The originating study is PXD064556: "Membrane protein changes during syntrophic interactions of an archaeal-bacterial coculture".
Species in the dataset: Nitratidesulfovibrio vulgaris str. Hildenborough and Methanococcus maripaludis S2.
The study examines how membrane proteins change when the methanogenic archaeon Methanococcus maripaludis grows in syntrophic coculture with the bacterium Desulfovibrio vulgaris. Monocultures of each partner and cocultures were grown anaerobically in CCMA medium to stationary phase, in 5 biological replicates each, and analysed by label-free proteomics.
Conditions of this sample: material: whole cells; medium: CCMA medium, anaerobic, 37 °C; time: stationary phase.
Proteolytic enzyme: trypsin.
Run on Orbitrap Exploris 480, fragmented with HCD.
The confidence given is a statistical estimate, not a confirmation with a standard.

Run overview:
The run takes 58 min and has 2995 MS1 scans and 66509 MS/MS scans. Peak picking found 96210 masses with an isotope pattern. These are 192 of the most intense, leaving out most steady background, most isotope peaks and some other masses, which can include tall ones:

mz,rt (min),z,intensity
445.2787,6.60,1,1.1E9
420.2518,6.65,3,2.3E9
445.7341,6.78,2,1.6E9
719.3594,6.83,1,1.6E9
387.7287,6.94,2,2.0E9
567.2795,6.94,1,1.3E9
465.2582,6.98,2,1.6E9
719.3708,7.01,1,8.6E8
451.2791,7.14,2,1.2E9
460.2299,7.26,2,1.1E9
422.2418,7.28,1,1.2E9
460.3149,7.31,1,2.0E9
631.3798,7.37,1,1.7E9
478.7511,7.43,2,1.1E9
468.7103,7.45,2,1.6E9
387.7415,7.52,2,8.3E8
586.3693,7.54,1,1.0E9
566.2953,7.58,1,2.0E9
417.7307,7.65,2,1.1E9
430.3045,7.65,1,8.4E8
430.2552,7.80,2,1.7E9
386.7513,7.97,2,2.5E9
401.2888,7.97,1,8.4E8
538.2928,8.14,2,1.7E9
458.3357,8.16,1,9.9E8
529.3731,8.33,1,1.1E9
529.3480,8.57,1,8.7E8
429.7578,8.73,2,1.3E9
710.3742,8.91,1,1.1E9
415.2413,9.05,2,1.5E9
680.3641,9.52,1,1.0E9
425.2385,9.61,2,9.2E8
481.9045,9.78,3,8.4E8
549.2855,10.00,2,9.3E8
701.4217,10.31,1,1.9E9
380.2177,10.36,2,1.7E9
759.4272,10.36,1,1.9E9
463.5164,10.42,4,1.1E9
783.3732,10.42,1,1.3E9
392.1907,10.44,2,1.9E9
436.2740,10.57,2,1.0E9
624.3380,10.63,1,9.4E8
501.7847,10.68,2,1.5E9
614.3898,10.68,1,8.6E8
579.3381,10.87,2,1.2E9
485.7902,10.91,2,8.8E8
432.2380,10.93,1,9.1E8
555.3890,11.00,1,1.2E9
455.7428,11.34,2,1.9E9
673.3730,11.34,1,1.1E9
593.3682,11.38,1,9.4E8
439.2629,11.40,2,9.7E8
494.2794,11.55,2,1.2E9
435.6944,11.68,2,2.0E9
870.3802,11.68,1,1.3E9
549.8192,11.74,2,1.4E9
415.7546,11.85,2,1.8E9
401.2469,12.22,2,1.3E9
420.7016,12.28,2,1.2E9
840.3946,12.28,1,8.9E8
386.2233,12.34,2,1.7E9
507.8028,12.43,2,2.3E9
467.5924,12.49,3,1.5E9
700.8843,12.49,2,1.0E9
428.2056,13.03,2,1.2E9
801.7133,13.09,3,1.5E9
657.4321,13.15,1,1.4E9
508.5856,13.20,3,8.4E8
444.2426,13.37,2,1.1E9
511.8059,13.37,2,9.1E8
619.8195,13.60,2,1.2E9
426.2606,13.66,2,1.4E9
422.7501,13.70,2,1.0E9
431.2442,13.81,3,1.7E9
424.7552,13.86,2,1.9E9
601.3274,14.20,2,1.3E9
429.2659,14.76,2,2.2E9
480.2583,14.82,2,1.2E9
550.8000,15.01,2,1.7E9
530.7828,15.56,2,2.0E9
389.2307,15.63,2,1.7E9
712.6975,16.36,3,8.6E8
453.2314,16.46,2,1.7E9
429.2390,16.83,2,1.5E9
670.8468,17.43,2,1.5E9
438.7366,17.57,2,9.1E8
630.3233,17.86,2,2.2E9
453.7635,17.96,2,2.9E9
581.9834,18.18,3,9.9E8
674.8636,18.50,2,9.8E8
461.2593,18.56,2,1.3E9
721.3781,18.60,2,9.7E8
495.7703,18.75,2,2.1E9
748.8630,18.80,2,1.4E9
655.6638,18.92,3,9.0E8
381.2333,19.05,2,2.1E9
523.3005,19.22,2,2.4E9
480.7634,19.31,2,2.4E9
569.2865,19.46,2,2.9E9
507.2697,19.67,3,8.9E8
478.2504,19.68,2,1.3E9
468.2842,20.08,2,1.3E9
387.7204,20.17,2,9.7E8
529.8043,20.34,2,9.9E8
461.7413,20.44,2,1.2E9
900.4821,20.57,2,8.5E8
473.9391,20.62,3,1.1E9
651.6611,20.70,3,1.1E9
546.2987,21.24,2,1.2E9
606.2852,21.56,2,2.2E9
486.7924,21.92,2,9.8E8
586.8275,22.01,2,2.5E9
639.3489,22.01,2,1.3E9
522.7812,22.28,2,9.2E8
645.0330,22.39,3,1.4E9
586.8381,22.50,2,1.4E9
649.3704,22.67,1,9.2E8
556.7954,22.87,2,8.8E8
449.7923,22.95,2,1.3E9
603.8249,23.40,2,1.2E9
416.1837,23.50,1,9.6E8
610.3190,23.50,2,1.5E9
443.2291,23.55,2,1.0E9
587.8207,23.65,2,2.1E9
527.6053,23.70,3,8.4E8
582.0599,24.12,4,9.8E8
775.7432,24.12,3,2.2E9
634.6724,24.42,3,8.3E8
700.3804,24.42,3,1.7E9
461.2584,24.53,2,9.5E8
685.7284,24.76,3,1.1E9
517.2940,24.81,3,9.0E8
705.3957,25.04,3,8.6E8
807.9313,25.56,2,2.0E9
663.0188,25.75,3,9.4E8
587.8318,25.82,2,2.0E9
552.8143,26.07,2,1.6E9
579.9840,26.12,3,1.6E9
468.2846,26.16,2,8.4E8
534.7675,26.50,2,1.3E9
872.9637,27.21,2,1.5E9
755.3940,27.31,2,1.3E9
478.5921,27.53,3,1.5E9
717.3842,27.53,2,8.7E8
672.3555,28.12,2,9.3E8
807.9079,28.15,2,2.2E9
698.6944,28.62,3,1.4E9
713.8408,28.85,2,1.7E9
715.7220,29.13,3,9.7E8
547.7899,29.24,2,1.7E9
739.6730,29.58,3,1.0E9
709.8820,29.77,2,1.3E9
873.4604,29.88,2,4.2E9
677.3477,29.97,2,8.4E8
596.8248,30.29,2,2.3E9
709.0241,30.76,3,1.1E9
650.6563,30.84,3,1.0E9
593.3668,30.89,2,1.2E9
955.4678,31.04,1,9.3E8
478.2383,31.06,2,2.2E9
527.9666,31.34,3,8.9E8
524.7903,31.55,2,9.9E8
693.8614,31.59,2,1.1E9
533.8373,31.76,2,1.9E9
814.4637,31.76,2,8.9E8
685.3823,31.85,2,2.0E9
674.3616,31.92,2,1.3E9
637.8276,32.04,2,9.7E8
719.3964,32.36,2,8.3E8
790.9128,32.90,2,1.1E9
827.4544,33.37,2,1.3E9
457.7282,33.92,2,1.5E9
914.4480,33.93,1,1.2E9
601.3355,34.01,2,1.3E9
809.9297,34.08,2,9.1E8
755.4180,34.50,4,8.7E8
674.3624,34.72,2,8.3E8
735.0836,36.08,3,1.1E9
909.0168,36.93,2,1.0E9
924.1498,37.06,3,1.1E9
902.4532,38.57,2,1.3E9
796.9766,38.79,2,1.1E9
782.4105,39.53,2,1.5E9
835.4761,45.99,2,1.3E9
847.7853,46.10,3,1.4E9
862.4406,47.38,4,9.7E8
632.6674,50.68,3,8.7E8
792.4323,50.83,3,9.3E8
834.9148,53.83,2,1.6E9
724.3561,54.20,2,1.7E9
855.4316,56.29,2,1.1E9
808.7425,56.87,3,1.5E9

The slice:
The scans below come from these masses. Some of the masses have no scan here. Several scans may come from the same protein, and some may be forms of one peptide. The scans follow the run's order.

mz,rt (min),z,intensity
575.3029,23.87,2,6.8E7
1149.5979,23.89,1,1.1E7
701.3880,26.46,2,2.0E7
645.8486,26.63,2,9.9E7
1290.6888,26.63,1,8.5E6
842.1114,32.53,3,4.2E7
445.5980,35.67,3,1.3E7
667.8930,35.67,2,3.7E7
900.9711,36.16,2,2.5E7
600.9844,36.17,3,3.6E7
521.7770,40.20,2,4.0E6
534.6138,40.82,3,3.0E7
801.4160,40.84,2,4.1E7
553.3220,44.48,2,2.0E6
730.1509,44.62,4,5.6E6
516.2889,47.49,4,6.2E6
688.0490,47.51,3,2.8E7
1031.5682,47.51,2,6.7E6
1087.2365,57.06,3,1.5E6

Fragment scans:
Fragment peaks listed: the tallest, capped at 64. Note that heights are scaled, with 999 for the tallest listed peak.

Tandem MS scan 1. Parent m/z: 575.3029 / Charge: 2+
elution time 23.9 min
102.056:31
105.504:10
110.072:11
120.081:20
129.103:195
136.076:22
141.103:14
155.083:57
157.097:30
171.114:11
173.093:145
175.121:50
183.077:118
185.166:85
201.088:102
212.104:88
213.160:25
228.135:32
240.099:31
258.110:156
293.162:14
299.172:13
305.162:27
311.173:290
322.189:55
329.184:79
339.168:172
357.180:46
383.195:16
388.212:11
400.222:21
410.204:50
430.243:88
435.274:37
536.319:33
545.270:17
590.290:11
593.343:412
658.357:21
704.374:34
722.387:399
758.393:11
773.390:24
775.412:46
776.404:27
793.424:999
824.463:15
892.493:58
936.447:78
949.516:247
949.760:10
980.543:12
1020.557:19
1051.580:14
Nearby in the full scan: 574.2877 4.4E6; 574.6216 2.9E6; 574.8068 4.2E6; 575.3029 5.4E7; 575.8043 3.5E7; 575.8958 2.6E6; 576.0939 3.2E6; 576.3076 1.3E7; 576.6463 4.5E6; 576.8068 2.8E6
Peak identities: 175.121 = y1, 322.189 = y2, 435.274 = y3, 536.319 = y4, 593.343 = y5, 722.387 = y6, 793.424 = y7, 892.493 = y8, 949.516 = y9, 1020.557 = y10, 201.088 = b2, 258.110 = b3, 357.180 = b4, 305.162 = y2-NH3, 704.374 = y6-H2O, 775.412 = y7-H2O, 776.404 = y7-NH3, 388.212 = y7-H2O++, 183.077 = b2-H2O, 240.099 = b3-H2O, 339.168 = b4-H2O, 410.204 = b5-H2O, 102.056 = a1, 173.093 = a2, 329.184 = a4, 129.103 = int. GV-CO, 157.097 = int. GV, 171.114 = int. VA, 228.135 = int. AGV, 299.172 = int. AGVA, 120.081 = Imm-F
Best match: EAGVAEGTIFR 99%

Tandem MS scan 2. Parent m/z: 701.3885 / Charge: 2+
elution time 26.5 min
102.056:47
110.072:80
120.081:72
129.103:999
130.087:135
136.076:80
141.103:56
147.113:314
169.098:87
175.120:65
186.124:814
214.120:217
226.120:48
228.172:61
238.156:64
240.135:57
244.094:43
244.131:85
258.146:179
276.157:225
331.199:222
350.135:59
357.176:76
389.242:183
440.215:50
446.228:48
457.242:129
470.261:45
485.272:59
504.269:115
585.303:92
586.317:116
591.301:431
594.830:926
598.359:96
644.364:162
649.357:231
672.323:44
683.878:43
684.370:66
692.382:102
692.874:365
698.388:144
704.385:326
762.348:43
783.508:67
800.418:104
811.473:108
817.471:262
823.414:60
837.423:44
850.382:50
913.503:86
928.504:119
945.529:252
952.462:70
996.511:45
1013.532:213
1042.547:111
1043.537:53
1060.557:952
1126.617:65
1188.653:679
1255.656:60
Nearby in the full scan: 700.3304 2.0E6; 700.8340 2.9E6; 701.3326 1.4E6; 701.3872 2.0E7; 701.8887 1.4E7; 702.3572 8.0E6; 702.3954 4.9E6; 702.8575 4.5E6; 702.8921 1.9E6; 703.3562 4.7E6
Peak identities: 147.113 = y1, 276.157 = y2, 389.242 = y3, 504.269 = y4, 591.301 = y5, 704.385 = y6, 817.471 = y7, 945.529 = y8, 1060.557 = y9, 1188.653 = y10, 594.830 = y10++, 644.364 = y11++, 214.120 = b2, 457.242 = b4, 585.303 = b5, 698.388 = b6, 811.473 = b7, 1013.532 = b9, 1126.617 = b10, 1255.656 = b11, 129.103 = y1-H2O, 130.087 = y1-NH3, 258.146 = y2-H2O, 928.504 = y8-NH3, 1042.547 = y9-H2O, 1043.537 = y9-NH3, 586.317 = y10-NH3++, 440.215 = b4-NH3, 996.511 = b9-NH3, 186.124 = a2, 692.382 = p-H2O++, 692.874 = p-NH3++, 228.172 = int. VK, 244.094 = int. DQ, 244.131 = int. KD, 357.176 = int. DQL, 470.261 = int. DQLI, 485.272 = int. KDQL, 102.056 = Imm-E
Best match: NVKDQLISDIEK 99%

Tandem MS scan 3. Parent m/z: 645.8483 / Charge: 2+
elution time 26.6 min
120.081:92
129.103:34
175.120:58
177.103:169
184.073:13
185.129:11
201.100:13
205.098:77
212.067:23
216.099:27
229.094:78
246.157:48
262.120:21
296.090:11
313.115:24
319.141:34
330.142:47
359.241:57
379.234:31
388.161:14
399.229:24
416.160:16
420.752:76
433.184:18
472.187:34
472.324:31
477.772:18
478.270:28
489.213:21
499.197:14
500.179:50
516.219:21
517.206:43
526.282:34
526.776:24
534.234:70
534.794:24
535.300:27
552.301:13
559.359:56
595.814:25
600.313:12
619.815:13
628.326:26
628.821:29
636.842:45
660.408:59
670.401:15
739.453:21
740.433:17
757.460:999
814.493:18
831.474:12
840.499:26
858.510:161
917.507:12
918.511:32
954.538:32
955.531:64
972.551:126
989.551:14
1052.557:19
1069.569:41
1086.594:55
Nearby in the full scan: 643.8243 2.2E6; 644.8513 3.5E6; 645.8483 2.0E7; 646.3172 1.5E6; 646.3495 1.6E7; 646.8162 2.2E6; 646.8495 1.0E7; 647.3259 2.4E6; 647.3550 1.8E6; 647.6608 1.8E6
Peak identities: 175.120 = y1, 246.157 = y2, 359.241 = y3, 472.324 = y4, 559.359 = y5, 660.408 = y6, 757.460 = y7, 379.234 = y7++, 858.510 = y8, 972.551 = y9, 1086.594 = y10, 205.098 = b2, 319.141 = b3, 433.184 = b4, 534.234 = b5, 739.453 = y7-H2O, 740.433 = y7-NH3, 840.499 = y8-H2O, 420.752 = y8-H2O++, 954.538 = y9-H2O, 955.531 = y9-NH3, 477.772 = y9-H2O++, 478.270 = y9-NH3++, 1069.569 = y10-NH3, 534.794 = y10-H2O++, 416.160 = b4-NH3, 516.219 = b5-H2O, 517.206 = b5-NH3, 177.103 = a2, 636.842 = p-H2O++, 185.129 = int. LA, 201.100 = int. NN-CO, 216.099 = int. NT, 229.094 = int. NN, 262.120 = int. FN, 330.142 = int. NNT, 399.229 = int. PTSL, 120.081 = Imm-F, 535.300 = y10-H2O++ iso1
Best match: GFNNTPTSLLAR 99%

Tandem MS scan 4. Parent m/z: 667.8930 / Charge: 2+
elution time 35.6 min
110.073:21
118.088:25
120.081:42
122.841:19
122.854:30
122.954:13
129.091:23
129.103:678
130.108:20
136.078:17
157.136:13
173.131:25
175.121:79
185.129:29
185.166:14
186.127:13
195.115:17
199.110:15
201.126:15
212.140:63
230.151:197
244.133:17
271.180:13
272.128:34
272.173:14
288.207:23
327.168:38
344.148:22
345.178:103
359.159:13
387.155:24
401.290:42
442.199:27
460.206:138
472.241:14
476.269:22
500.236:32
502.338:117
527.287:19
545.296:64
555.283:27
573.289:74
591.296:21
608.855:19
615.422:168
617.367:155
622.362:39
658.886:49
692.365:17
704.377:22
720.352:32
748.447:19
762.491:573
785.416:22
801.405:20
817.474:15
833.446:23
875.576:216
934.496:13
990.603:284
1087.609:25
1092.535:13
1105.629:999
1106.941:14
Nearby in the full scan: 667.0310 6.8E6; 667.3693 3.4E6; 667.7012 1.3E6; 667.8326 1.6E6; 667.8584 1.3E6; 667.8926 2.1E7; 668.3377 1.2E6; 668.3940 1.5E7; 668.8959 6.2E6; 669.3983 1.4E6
Peak identities: 175.121 = y1, 288.207 = y2, 401.290 = y3, 502.338 = y4, 615.422 = y5, 762.491 = y6, 875.576 = y7, 990.603 = y8, 1105.629 = y9, 617.367 = y10++, 230.151 = b2, 345.178 = b3, 460.206 = b4, 573.289 = b5, 833.446 = b7, 934.496 = b8, 271.180 = y2-NH3, 608.855 = y10-NH3++, 212.140 = b2-H2O, 327.168 = b3-H2O, 442.199 = b4-H2O, 555.283 = b5-H2O, 545.296 = a5, 658.886 = p-H2O++, 244.133 = int. KD, 344.148 = int. DDI, 359.159 = int. KDD, 472.241 = int. KDDI, 120.081 = Imm-F
Best match: TKDDIFLTLIR 99%

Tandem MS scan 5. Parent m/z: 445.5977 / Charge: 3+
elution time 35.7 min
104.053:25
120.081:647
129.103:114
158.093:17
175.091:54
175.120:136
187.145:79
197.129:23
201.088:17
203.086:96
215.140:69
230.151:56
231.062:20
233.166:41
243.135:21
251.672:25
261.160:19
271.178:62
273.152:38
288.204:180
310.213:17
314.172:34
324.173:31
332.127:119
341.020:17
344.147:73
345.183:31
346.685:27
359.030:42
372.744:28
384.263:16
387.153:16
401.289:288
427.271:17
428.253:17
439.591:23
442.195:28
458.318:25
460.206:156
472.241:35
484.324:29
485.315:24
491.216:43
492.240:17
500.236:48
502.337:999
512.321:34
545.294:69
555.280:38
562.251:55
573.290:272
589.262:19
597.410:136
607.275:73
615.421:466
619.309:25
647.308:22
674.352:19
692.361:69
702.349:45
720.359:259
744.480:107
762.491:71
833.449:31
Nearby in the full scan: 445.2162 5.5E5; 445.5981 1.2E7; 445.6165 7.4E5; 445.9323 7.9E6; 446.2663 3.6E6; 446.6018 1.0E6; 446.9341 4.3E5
Same neutral mass as scan 4, at another charge and at about the same time. Shared peaks include scan 4's b5, b7, y1, y2, y3, y4, y5 and y6.
Peak identities: 175.120 = y1, 288.204 = y2, 401.289 = y3, 502.337 = y4, 251.672 = y4++, 615.421 = y5, 762.491 = y6, 230.151 = b2, 460.206 = b4, 573.290 = b5, 720.359 = b6, 833.449 = b7, 158.093 = y1-NH3, 271.178 = y2-NH3, 384.263 = y3-NH3, 484.324 = y4-H2O, 485.315 = y4-NH3, 597.410 = y5-H2O, 744.480 = y6-H2O, 372.744 = y6-H2O++, 442.195 = b4-H2O, 555.280 = b5-H2O, 702.349 = b6-H2O, 545.294 = a5, 692.361 = a6, 439.591 = p-H2O+++, 187.145 = int. LT-CO, 197.129 = int. LT-H2O, 215.140 = int. LT, 231.062 = int. DD, 233.166 = int. IF-CO, 261.160 = int. IF, 344.147 = int. DDI, 472.241 = int. KDDI, 491.216 = int. DDIF, 120.081 = Imm-F
Best match: TKDDIFLTLIR 99%

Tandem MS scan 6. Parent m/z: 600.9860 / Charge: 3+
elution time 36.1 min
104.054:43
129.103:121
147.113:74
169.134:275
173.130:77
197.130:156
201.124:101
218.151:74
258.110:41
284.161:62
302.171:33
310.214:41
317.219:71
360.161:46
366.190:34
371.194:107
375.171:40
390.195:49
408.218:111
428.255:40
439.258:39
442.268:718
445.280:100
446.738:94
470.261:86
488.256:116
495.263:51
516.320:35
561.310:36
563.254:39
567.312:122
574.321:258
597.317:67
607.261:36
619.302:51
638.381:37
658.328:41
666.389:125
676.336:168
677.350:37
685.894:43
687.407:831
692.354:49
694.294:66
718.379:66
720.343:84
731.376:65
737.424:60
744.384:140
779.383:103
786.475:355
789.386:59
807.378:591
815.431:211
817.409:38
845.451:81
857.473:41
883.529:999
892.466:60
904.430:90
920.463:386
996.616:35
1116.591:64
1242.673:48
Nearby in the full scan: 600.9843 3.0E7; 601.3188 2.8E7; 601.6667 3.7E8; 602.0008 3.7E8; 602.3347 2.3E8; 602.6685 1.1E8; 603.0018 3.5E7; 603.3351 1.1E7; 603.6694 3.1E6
Peak identities: 516.320 = y4, 718.379 = y6, 815.431 = y7, 408.218 = y7++, 597.317 = b5, 744.384 = b6, 857.473 = b7, 658.328 = y11-NH3++, 731.376 = y12-H2O++
Best match: AIHFQFIEPSDDLLR 90%
Another precursor seems to contribute: ISTMKDMLPVLEQVAK, charge 3, m/z 601.67; its peaks: 147.113 = y1, 201.124 = b2, 218.151 = y2, 302.171 = b3, 317.219 = y3, 445.280 = y4, 561.310 = b5, 574.321 = y5, 676.336 = b6, 687.407 = y6, 786.475 = y7, 807.378 = b7, 883.529 = y8, 920.463 = b8, 996.616 = y9, 1116.591 = b10

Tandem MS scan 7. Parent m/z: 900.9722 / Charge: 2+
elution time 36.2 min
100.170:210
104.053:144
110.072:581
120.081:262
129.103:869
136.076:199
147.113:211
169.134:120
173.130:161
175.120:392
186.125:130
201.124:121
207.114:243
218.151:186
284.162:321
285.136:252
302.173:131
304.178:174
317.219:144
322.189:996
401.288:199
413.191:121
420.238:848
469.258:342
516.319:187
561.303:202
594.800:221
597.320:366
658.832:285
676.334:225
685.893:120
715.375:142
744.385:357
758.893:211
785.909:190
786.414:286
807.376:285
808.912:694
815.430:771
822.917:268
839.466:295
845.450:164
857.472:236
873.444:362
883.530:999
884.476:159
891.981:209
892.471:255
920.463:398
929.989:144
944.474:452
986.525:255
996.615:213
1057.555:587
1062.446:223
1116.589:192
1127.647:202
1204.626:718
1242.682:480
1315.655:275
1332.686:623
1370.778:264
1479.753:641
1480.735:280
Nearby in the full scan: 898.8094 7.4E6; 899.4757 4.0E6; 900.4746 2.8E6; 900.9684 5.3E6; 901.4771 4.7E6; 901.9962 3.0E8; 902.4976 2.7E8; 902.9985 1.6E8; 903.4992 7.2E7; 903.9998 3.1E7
Same neutral mass as scan 6, in a different charge state and at about the same time. Shared peaks include that scan's b5, b6, b7, y4 and y7.
Peak identities: 175.120 = y1, 401.288 = y3, 516.319 = y4, 815.430 = y7, 944.474 = y8, 1057.555 = y9, 1204.626 = y10, 1332.686 = y11, 1479.753 = y12, 808.912 = y13++, 322.189 = b3, 469.258 = b4, 597.320 = b5, 744.385 = b6, 857.472 = b7, 1315.655 = y11-NH3, 304.178 = b3-H2O, 839.466 = b7-H2O, 420.238 = b7-H2O++, 285.136 = int. HF, 110.072 = Imm-H, 120.081 = Imm-F
Best match: AIHFQFIEPSDDLLR 99%

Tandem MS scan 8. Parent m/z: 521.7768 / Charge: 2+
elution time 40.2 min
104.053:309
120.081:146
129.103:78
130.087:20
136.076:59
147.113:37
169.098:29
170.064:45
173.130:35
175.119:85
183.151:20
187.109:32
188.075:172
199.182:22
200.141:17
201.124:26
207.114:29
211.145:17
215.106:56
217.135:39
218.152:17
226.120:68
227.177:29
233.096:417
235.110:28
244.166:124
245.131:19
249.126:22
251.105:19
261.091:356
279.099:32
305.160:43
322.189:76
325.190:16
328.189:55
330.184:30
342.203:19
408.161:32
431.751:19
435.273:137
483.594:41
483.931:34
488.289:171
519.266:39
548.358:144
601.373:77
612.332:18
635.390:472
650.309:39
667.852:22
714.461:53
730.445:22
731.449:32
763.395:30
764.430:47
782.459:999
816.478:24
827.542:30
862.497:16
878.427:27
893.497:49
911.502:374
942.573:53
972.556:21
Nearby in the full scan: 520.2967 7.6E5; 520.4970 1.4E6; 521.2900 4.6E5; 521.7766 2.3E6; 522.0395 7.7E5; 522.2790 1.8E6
Peak identities: 175.119 = y1, 322.189 = y2, 435.273 = y3, 548.358 = y4, 635.390 = y5, 782.459 = y6, 911.502 = y7, 261.091 = b2, 408.161 = b3, 305.160 = y2-NH3, 893.497 = y7-H2O, 233.096 = a2, 173.130 = int. SL-CO, 199.182 = int. LI-CO, 201.124 = int. SL, 207.114 = int. FS-CO, 227.177 = int. LI, 235.110 = int. FS, 104.053 = Imm-M, 120.081 = Imm-F
Best match: MEFSLIFR 99%

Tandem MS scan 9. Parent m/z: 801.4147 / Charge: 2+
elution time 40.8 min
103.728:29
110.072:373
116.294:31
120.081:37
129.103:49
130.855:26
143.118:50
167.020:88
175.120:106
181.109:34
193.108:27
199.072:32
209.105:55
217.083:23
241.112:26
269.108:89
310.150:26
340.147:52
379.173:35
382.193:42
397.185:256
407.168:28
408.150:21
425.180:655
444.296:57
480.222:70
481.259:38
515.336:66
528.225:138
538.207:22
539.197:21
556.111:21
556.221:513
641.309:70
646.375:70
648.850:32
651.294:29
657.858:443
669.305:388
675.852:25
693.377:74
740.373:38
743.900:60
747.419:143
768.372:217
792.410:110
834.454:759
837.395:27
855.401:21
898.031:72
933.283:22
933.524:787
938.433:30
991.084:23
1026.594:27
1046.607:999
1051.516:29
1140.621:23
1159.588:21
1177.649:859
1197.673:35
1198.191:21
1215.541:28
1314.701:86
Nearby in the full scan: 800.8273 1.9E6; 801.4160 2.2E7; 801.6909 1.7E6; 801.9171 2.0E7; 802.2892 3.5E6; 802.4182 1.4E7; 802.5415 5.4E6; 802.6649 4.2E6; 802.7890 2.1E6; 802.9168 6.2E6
Peak identities: 175.120 = y1, 444.296 = y4, 515.336 = y5, 646.375 = y6, 747.419 = y7, 834.454 = y8, 933.524 = y9, 1046.607 = y10, 1177.649 = y11, 1314.701 = y12, 657.858 = y12++, 693.377 = y13++, 743.900 = y14++, 217.083 = b2, 425.180 = b4, 556.221 = b5, 669.305 = b6, 768.372 = b7, 855.401 = b8, 648.850 = y12-H2O++, 199.072 = b2-H2O, 407.168 = b4-H2O, 538.207 = b5-H2O, 651.294 = b6-H2O, 837.395 = b8-H2O, 397.185 = a4, 528.225 = a5, 641.309 = a6, 792.410 = p-H2O++, 181.109 = int. AH-CO, 209.105 = int. AH, 241.112 = int. HM-CO, 269.108 = int. HM, 310.150 = int. TAH, 340.147 = int. AHM, 382.193 = int. HML, 481.259 = int. HMLV, 110.072 = Imm-H
Best match: DTAHMLVSTMAGLVR 99%

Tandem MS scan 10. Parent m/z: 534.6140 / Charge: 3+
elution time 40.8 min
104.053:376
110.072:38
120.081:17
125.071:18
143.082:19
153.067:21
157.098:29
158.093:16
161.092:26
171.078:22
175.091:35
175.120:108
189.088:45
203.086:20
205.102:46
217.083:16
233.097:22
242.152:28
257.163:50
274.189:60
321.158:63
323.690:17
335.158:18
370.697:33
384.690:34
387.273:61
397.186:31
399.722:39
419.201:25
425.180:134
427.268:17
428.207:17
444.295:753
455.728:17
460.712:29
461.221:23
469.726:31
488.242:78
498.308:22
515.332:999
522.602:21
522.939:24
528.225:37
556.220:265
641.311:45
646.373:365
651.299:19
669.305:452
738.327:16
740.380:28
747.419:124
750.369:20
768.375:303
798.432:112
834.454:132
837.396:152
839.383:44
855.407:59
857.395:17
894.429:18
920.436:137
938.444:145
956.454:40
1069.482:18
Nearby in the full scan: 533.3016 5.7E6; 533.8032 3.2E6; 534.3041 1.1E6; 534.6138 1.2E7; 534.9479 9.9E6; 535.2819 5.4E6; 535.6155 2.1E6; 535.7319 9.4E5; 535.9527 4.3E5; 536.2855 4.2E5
Same neutral mass as scan 9, in a different charge state and at about the same time. Recurring here: that scan's b7, b8, y1, y4, y5, y6, y7 and y8.
Peak identities: 175.120 = y1, 274.189 = y2, 387.273 = y3, 444.295 = y4, 515.332 = y5, 646.373 = y6, 323.690 = y6++, 747.419 = y7, 834.454 = y8, 217.083 = b2, 425.180 = b4, 556.220 = b5, 669.305 = b6, 335.158 = b6++, 768.375 = b7, 384.690 = b7++, 855.407 = b8, 428.207 = b8++, 956.454 = b9, 158.093 = y1-NH3, 257.163 = y2-NH3, 427.268 = y4-NH3, 498.308 = y5-NH3, 651.299 = b6-H2O, 750.369 = b7-H2O, 837.396 = b8-H2O, 419.201 = b8-H2O++, 938.444 = b9-H2O, 469.726 = b9-H2O++, 1069.482 = b10-H2O, 189.088 = a2, 397.186 = a4, 528.225 = a5, 641.311 = a6, 740.380 = a7, 175.091 = int. MA-CO, 203.086 = int. MA, 205.102 = int. TM-CO, 233.097 = int. TM, 242.152 = int. AGL, 104.053 = Imm-M, 110.072 = Imm-H
Best match: DTAHMLVSTMAGLVR 99%

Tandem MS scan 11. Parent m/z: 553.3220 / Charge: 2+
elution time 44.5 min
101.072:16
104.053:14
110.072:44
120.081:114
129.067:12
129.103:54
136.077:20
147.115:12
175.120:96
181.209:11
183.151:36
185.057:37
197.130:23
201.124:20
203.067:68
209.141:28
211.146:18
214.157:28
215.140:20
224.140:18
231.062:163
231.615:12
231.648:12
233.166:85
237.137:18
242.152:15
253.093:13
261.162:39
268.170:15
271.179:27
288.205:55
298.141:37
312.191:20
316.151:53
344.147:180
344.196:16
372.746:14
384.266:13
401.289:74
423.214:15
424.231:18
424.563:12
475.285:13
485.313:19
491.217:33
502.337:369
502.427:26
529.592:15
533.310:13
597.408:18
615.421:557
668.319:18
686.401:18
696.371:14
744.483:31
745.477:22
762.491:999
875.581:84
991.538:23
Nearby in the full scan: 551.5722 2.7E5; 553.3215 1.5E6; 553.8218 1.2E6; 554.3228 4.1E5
Relative to scan 5, the neutral mass is about 229.14 Da lighter. Shared peaks include that scan's y1, y2, y3, y4, y5 and y6. Moved by the same mass: scan 5's b4 to 231.062 (b2 here), b5 to 344.147 (b3 here), b6 to 491.217 (b4 here).
Peak identities: 175.120 = y1, 288.205 = y2, 401.289 = y3, 502.337 = y4, 615.421 = y5, 762.491 = y6, 875.581 = y7, 231.062 = b2, 344.147 = b3, 491.217 = b4, 271.179 = y2-NH3, 384.266 = y3-NH3, 485.313 = y4-NH3, 597.408 = y5-H2O, 744.483 = y6-H2O, 372.746 = y6-H2O++, 203.067 = a2, 316.151 = a3, 197.130 = int. LT-H2O, 215.140 = int. LT, 233.166 = int. IF-CO, 261.162 = int. IF, 120.081 = Imm-F
Best match: DDIFLTLIR 99%

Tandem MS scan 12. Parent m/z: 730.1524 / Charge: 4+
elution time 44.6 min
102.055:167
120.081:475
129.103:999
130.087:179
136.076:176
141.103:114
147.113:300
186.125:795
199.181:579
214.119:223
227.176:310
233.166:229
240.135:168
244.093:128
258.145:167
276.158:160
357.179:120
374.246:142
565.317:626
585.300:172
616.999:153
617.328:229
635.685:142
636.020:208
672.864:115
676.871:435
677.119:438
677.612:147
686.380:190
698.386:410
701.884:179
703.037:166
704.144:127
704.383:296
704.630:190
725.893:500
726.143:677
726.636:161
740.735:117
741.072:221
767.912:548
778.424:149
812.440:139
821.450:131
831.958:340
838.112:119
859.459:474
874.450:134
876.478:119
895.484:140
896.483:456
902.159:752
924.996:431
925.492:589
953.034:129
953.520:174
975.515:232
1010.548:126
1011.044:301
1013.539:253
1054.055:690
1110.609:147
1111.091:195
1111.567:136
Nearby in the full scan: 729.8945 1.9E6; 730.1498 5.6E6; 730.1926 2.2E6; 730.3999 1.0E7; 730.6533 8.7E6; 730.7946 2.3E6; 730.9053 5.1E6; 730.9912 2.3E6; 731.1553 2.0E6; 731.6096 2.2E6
Relative to scan 2, this peptide measures about 1515.82 Da heavier. Shared peaks include that scan's b2, b5, b6, b9, y1 and y2.
Peak identities: 147.113 = y1, 276.158 = y2, 874.450 = y8, 565.317 = y10++, 686.380 = y12++, 767.912 = y13++, 831.958 = y14++, 896.483 = y15++, 953.034 = y16++, 635.685 = y16+++, 1010.548 = y17++, 1054.055 = y18++, 703.037 = y18+++, 1110.609 = y19++, 740.735 = y19+++, 778.424 = y20+++, 859.459 = y22+++, 902.159 = y23+++, 676.871 = y23++++, 214.119 = b2, 585.300 = b5, 698.386 = b6, 1013.539 = b9, 129.103 = y1-H2O, 130.087 = y1-NH3, 258.145 = y2-H2O, 821.450 = b14-H2O++, 186.125 = a2, 725.893 = p-NH3++++, 199.181 = int. LI-CO, 227.176 = int. LI, 244.093 = int. DQ, 357.179 = int. DQL, 102.055 = Imm-E, 136.076 = Imm-Y, 636.020 = y16+++ iso1, 677.119 = y23++++ iso1, 726.143 = p-NH3++++ iso1, 741.072 = y19+++ iso1, 1011.044 = y17++ iso1
Best match: NVKDQLISDIEKYLEVRAPETSIEK 99%

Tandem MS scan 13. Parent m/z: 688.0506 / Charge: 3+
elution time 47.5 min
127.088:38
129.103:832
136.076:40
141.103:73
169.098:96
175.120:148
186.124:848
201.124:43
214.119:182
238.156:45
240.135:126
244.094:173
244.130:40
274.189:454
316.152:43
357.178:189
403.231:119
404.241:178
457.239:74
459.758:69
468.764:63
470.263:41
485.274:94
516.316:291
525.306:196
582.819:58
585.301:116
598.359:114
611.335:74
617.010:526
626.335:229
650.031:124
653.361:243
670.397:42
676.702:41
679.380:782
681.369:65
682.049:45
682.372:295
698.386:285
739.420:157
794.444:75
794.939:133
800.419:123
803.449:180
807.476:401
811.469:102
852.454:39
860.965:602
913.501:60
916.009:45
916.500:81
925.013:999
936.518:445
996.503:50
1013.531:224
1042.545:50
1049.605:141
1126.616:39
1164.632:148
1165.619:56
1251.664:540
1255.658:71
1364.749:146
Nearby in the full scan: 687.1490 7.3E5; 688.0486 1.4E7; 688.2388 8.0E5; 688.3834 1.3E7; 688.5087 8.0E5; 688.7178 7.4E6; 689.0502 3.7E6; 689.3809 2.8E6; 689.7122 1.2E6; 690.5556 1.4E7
Against scan 2, this peptide measures about 660.37 Da heavier. Recurring here: that scan's b2, b4, b5, b6, b7, b9, b10 and b11. Moved by the same mass: scan 2's y1 to 807.476 (y6 here), y2 to 936.518 (y7 here), y3 to 1049.605 (y8 here), y4 to 1164.632 (y9 here), y5 to 1251.664 (y10 here).
Peak identities: 175.120 = y1, 274.189 = y2, 403.231 = y3, 516.316 = y4, 679.380 = y5, 807.476 = y6, 404.241 = y6++, 936.518 = y7, 468.764 = y7++, 1049.605 = y8, 525.306 = y8++, 1164.632 = y9, 582.819 = y9++, 1251.664 = y10, 626.335 = y10++, 1364.749 = y11, 739.420 = y12++, 803.449 = y13++, 860.965 = y14++, 925.013 = y15++, 617.010 = y15+++, 650.031 = y16+++, 214.119 = b2, 457.239 = b4, 585.301 = b5, 698.386 = b6, 811.469 = b7, 1013.531 = b9, 1126.616 = b10, 1255.658 = b11, 459.758 = y7-H2O++, 794.939 = y13-NH3++, 852.454 = y14-NH3++, 916.009 = y15-H2O++, 916.500 = y15-NH3++, 794.444 = b7-NH3, 996.503 = b9-NH3, 186.124 = a2, 682.049 = p-H2O+++, 682.372 = p-NH3+++, 201.124 = int. IS, 244.094 = int. DQ, 244.130 = int. KD, 316.152 = int. ISD, 357.178 = int. DQL, 470.263 = int. DQLI, 485.274 = int. KDQL, 136.076 = Imm-Y
Best match: NVKDQLISDIEKYLEVR 99%

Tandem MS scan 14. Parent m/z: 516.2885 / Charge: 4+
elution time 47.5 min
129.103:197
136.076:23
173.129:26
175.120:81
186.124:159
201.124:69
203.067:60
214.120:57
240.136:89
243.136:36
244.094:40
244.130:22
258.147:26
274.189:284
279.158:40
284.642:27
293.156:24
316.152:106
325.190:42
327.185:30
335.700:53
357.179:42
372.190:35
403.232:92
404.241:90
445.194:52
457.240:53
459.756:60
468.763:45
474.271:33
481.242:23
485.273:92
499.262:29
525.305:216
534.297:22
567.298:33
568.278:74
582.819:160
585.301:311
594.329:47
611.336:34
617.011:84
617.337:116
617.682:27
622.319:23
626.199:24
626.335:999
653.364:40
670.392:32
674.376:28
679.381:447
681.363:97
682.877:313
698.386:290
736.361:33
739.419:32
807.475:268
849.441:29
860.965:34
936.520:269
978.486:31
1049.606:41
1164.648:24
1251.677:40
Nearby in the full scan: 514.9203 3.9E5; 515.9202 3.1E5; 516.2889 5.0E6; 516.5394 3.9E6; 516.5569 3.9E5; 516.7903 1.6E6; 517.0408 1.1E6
Same neutral mass as scan 13, at another charge and at about the same time. The peaks in common include scan 13's y7++, y8, y8++, y9++, y10++, y12++, y14++ and y15+++.
Peak identities: 175.120 = y1, 274.189 = y2, 403.232 = y3, 679.381 = y5, 807.475 = y6, 404.241 = y6++, 936.520 = y7, 468.763 = y7++, 1049.606 = y8, 525.305 = y8++, 582.819 = y9++, 626.335 = y10++, 682.877 = y11++, 739.419 = y12++, 860.965 = y14++, 617.011 = y15+++, 214.120 = b2, 457.240 = b4, 585.301 = b5, 293.156 = b5++, 698.386 = b6, 459.756 = y7-H2O++, 325.190 = b3-NH3, 568.278 = b5-NH3, 284.642 = b5-NH3++, 681.363 = b6-NH3, 186.124 = a2, 670.392 = a6, 173.129 = int. IS-CO, 201.124 = int. IS, 203.067 = int. SD, 240.136 = int. EK-H2O, 243.136 = int. IE, 244.094 = int. DQ, 244.130 = int. KD, 258.147 = int. EK, 316.152 = int. ISD, 357.179 = int. DQL, 372.190 = int. KDQ, 445.194 = int. SDIE, 485.273 = int. KDQL, 534.297 = int. IEKY, 136.076 = Imm-Y
Best match: NVKDQLISDIEKYLEVR 99%

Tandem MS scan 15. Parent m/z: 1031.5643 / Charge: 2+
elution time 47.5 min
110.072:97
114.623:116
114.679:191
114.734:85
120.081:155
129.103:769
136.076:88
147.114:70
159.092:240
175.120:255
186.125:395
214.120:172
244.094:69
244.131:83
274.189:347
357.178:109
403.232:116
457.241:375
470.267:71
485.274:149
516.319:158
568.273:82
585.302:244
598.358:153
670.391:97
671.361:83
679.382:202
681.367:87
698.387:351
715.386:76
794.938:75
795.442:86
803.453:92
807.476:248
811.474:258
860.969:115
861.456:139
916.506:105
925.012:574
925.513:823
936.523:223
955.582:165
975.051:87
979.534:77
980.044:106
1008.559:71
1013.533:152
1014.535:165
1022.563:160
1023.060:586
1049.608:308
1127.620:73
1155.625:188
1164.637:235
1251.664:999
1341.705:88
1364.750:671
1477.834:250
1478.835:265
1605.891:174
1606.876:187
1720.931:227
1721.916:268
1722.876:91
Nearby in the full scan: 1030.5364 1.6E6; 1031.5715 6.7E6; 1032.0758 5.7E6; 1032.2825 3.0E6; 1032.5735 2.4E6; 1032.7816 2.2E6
Same neutral mass as scan 14, in a different charge state and at about the same time. The peaks in common include scan 14's y1, y2, y3, y5, y6, y7, y8 and y14++.
Peak identities: 175.120 = y1, 274.189 = y2, 403.232 = y3, 516.319 = y4, 679.382 = y5, 807.476 = y6, 936.523 = y7, 1049.608 = y8, 1164.637 = y9, 1251.664 = y10, 1364.750 = y11, 1477.834 = y12, 1605.891 = y13, 803.453 = y13++, 1720.931 = y14, 860.969 = y14++, 925.012 = y15++, 214.120 = b2, 457.241 = b4, 585.302 = b5, 698.387 = b6, 811.474 = b7, 1013.533 = b9, 794.938 = y13-NH3++, 916.506 = y15-NH3++, 568.273 = b5-NH3, 681.367 = b6-NH3, 186.125 = a2, 670.391 = a6, 1022.563 = p-H2O++, 1023.060 = p-NH3++, 244.094 = int. DQ, 244.131 = int. KD, 357.178 = int. DQL, 470.267 = int. DQLI, 485.274 = int. KDQL, 136.076 = Imm-Y, 795.442 = y13-NH3++ iso1, 925.513 = y15++ iso1, 1014.535 = b9 iso1, 1478.835 = y12 iso1
Best match: NVKDQLISDIEKYLEVR 99%

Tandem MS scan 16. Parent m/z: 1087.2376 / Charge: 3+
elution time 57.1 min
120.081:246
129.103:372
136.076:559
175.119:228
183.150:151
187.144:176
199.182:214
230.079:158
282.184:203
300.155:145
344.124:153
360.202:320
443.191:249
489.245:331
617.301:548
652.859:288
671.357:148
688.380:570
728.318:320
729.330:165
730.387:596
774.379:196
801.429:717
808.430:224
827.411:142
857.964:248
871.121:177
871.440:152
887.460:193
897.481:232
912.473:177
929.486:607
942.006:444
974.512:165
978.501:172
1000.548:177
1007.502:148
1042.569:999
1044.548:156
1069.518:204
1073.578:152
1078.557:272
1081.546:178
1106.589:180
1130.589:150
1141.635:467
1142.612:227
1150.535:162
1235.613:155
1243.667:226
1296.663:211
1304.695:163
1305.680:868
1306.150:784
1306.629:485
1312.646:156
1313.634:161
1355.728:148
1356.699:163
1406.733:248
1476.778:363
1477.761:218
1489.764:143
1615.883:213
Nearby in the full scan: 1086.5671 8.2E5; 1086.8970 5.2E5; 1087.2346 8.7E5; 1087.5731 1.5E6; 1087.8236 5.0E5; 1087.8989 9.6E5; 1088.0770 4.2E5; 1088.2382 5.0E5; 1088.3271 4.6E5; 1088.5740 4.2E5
Peak identities: 175.119 = y1, 360.202 = y3, 489.245 = y4, 617.301 = y5, 730.387 = y6, 801.429 = y7, 929.486 = y8, 1042.569 = y9, 1141.635 = y10, 1304.695 = y11, 652.859 = y11++, 230.079 = b2, 344.124 = b3, 443.191 = b4, 774.379 = b7, 887.460 = b8, 1130.589 = b10, 1243.667 = b11, 1406.733 = b12, 978.501 = b17++, 1489.764 = b13-H2O, 827.411 = b14-NH3++, 912.473 = b16-NH3++, 1081.546 = p-NH3+++, 120.081 = Imm-F, 136.076 = Imm-Y
Best match: NDNVFLAIKDIYTYLGDYVLQALQEGQR 99%

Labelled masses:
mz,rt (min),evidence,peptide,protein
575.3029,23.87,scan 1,EAGVAEGTIFR,"Transcriptional regulator, TetR family (Q728M1)"
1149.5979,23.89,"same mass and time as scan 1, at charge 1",EAGVAEGTIFR,"Transcriptional regulator, TetR family (Q728M1)"
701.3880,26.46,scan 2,NVKDQLISDIEK,"Transcriptional regulator, TetR family (Q728M1)"
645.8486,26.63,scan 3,GFNNTPTSLLAR,"Transcriptional regulator, TetR family (Q728M1)"
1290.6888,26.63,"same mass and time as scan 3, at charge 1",GFNNTPTSLLAR,"Transcriptional regulator, TetR family (Q728M1)"
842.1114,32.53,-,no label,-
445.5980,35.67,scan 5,TKDDIFLTLIR,"Transcriptional regulator, TetR family (Q728M1)"
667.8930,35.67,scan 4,TKDDIFLTLIR,"Transcriptional regulator, TetR family (Q728M1)"
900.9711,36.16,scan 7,AIHFQFIEPSDDLLR,"Transcriptional regulator, TetR family (Q728M1)"
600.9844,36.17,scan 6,AIHFQFIEPSDDLLR,"Transcriptional regulator, TetR family (Q728M1)"
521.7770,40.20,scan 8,MEFSLIFR,"Transcriptional regulator, TetR family (Q728M1)"
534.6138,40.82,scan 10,DTAHMLVSTMAGLVR,"Transcriptional regulator, TetR family (Q728M1)"
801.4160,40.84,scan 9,DTAHMLVSTMAGLVR,"Transcriptional regulator, TetR family (Q728M1)"
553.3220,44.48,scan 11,DDIFLTLIR,"Transcriptional regulator, TetR family (Q728M1)"
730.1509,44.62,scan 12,NVKDQLISDIEKYLEVRAPETSIEK,"Transcriptional regulator, TetR family (Q728M1)"
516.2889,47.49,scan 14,NVKDQLISDIEKYLEVR,"Transcriptional regulator, TetR family (Q728M1)"
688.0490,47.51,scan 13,NVKDQLISDIEKYLEVR,"Transcriptional regulator, TetR family (Q728M1)"
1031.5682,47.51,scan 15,NVKDQLISDIEKYLEVR,"Transcriptional regulator, TetR family (Q728M1)"
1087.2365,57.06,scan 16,NDNVFLAIKDIYTYLGDYVLQALQEGQR,"Transcriptional regulator, TetR family (Q728M1)"

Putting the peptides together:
- Scans 1, 2, 3, 4, 5, 6, 7, 8, 9, 10, 11, 12, 13, 14, 15 and 16: 11 peptides of Transcriptional regulator, TetR family (DVU_2582, Q728M1, Nitratidesulfovibrio vulgaris). These scans cover residues 18-40, 44-79, 96-103, 113-140 and 152-181 of its 195 residues.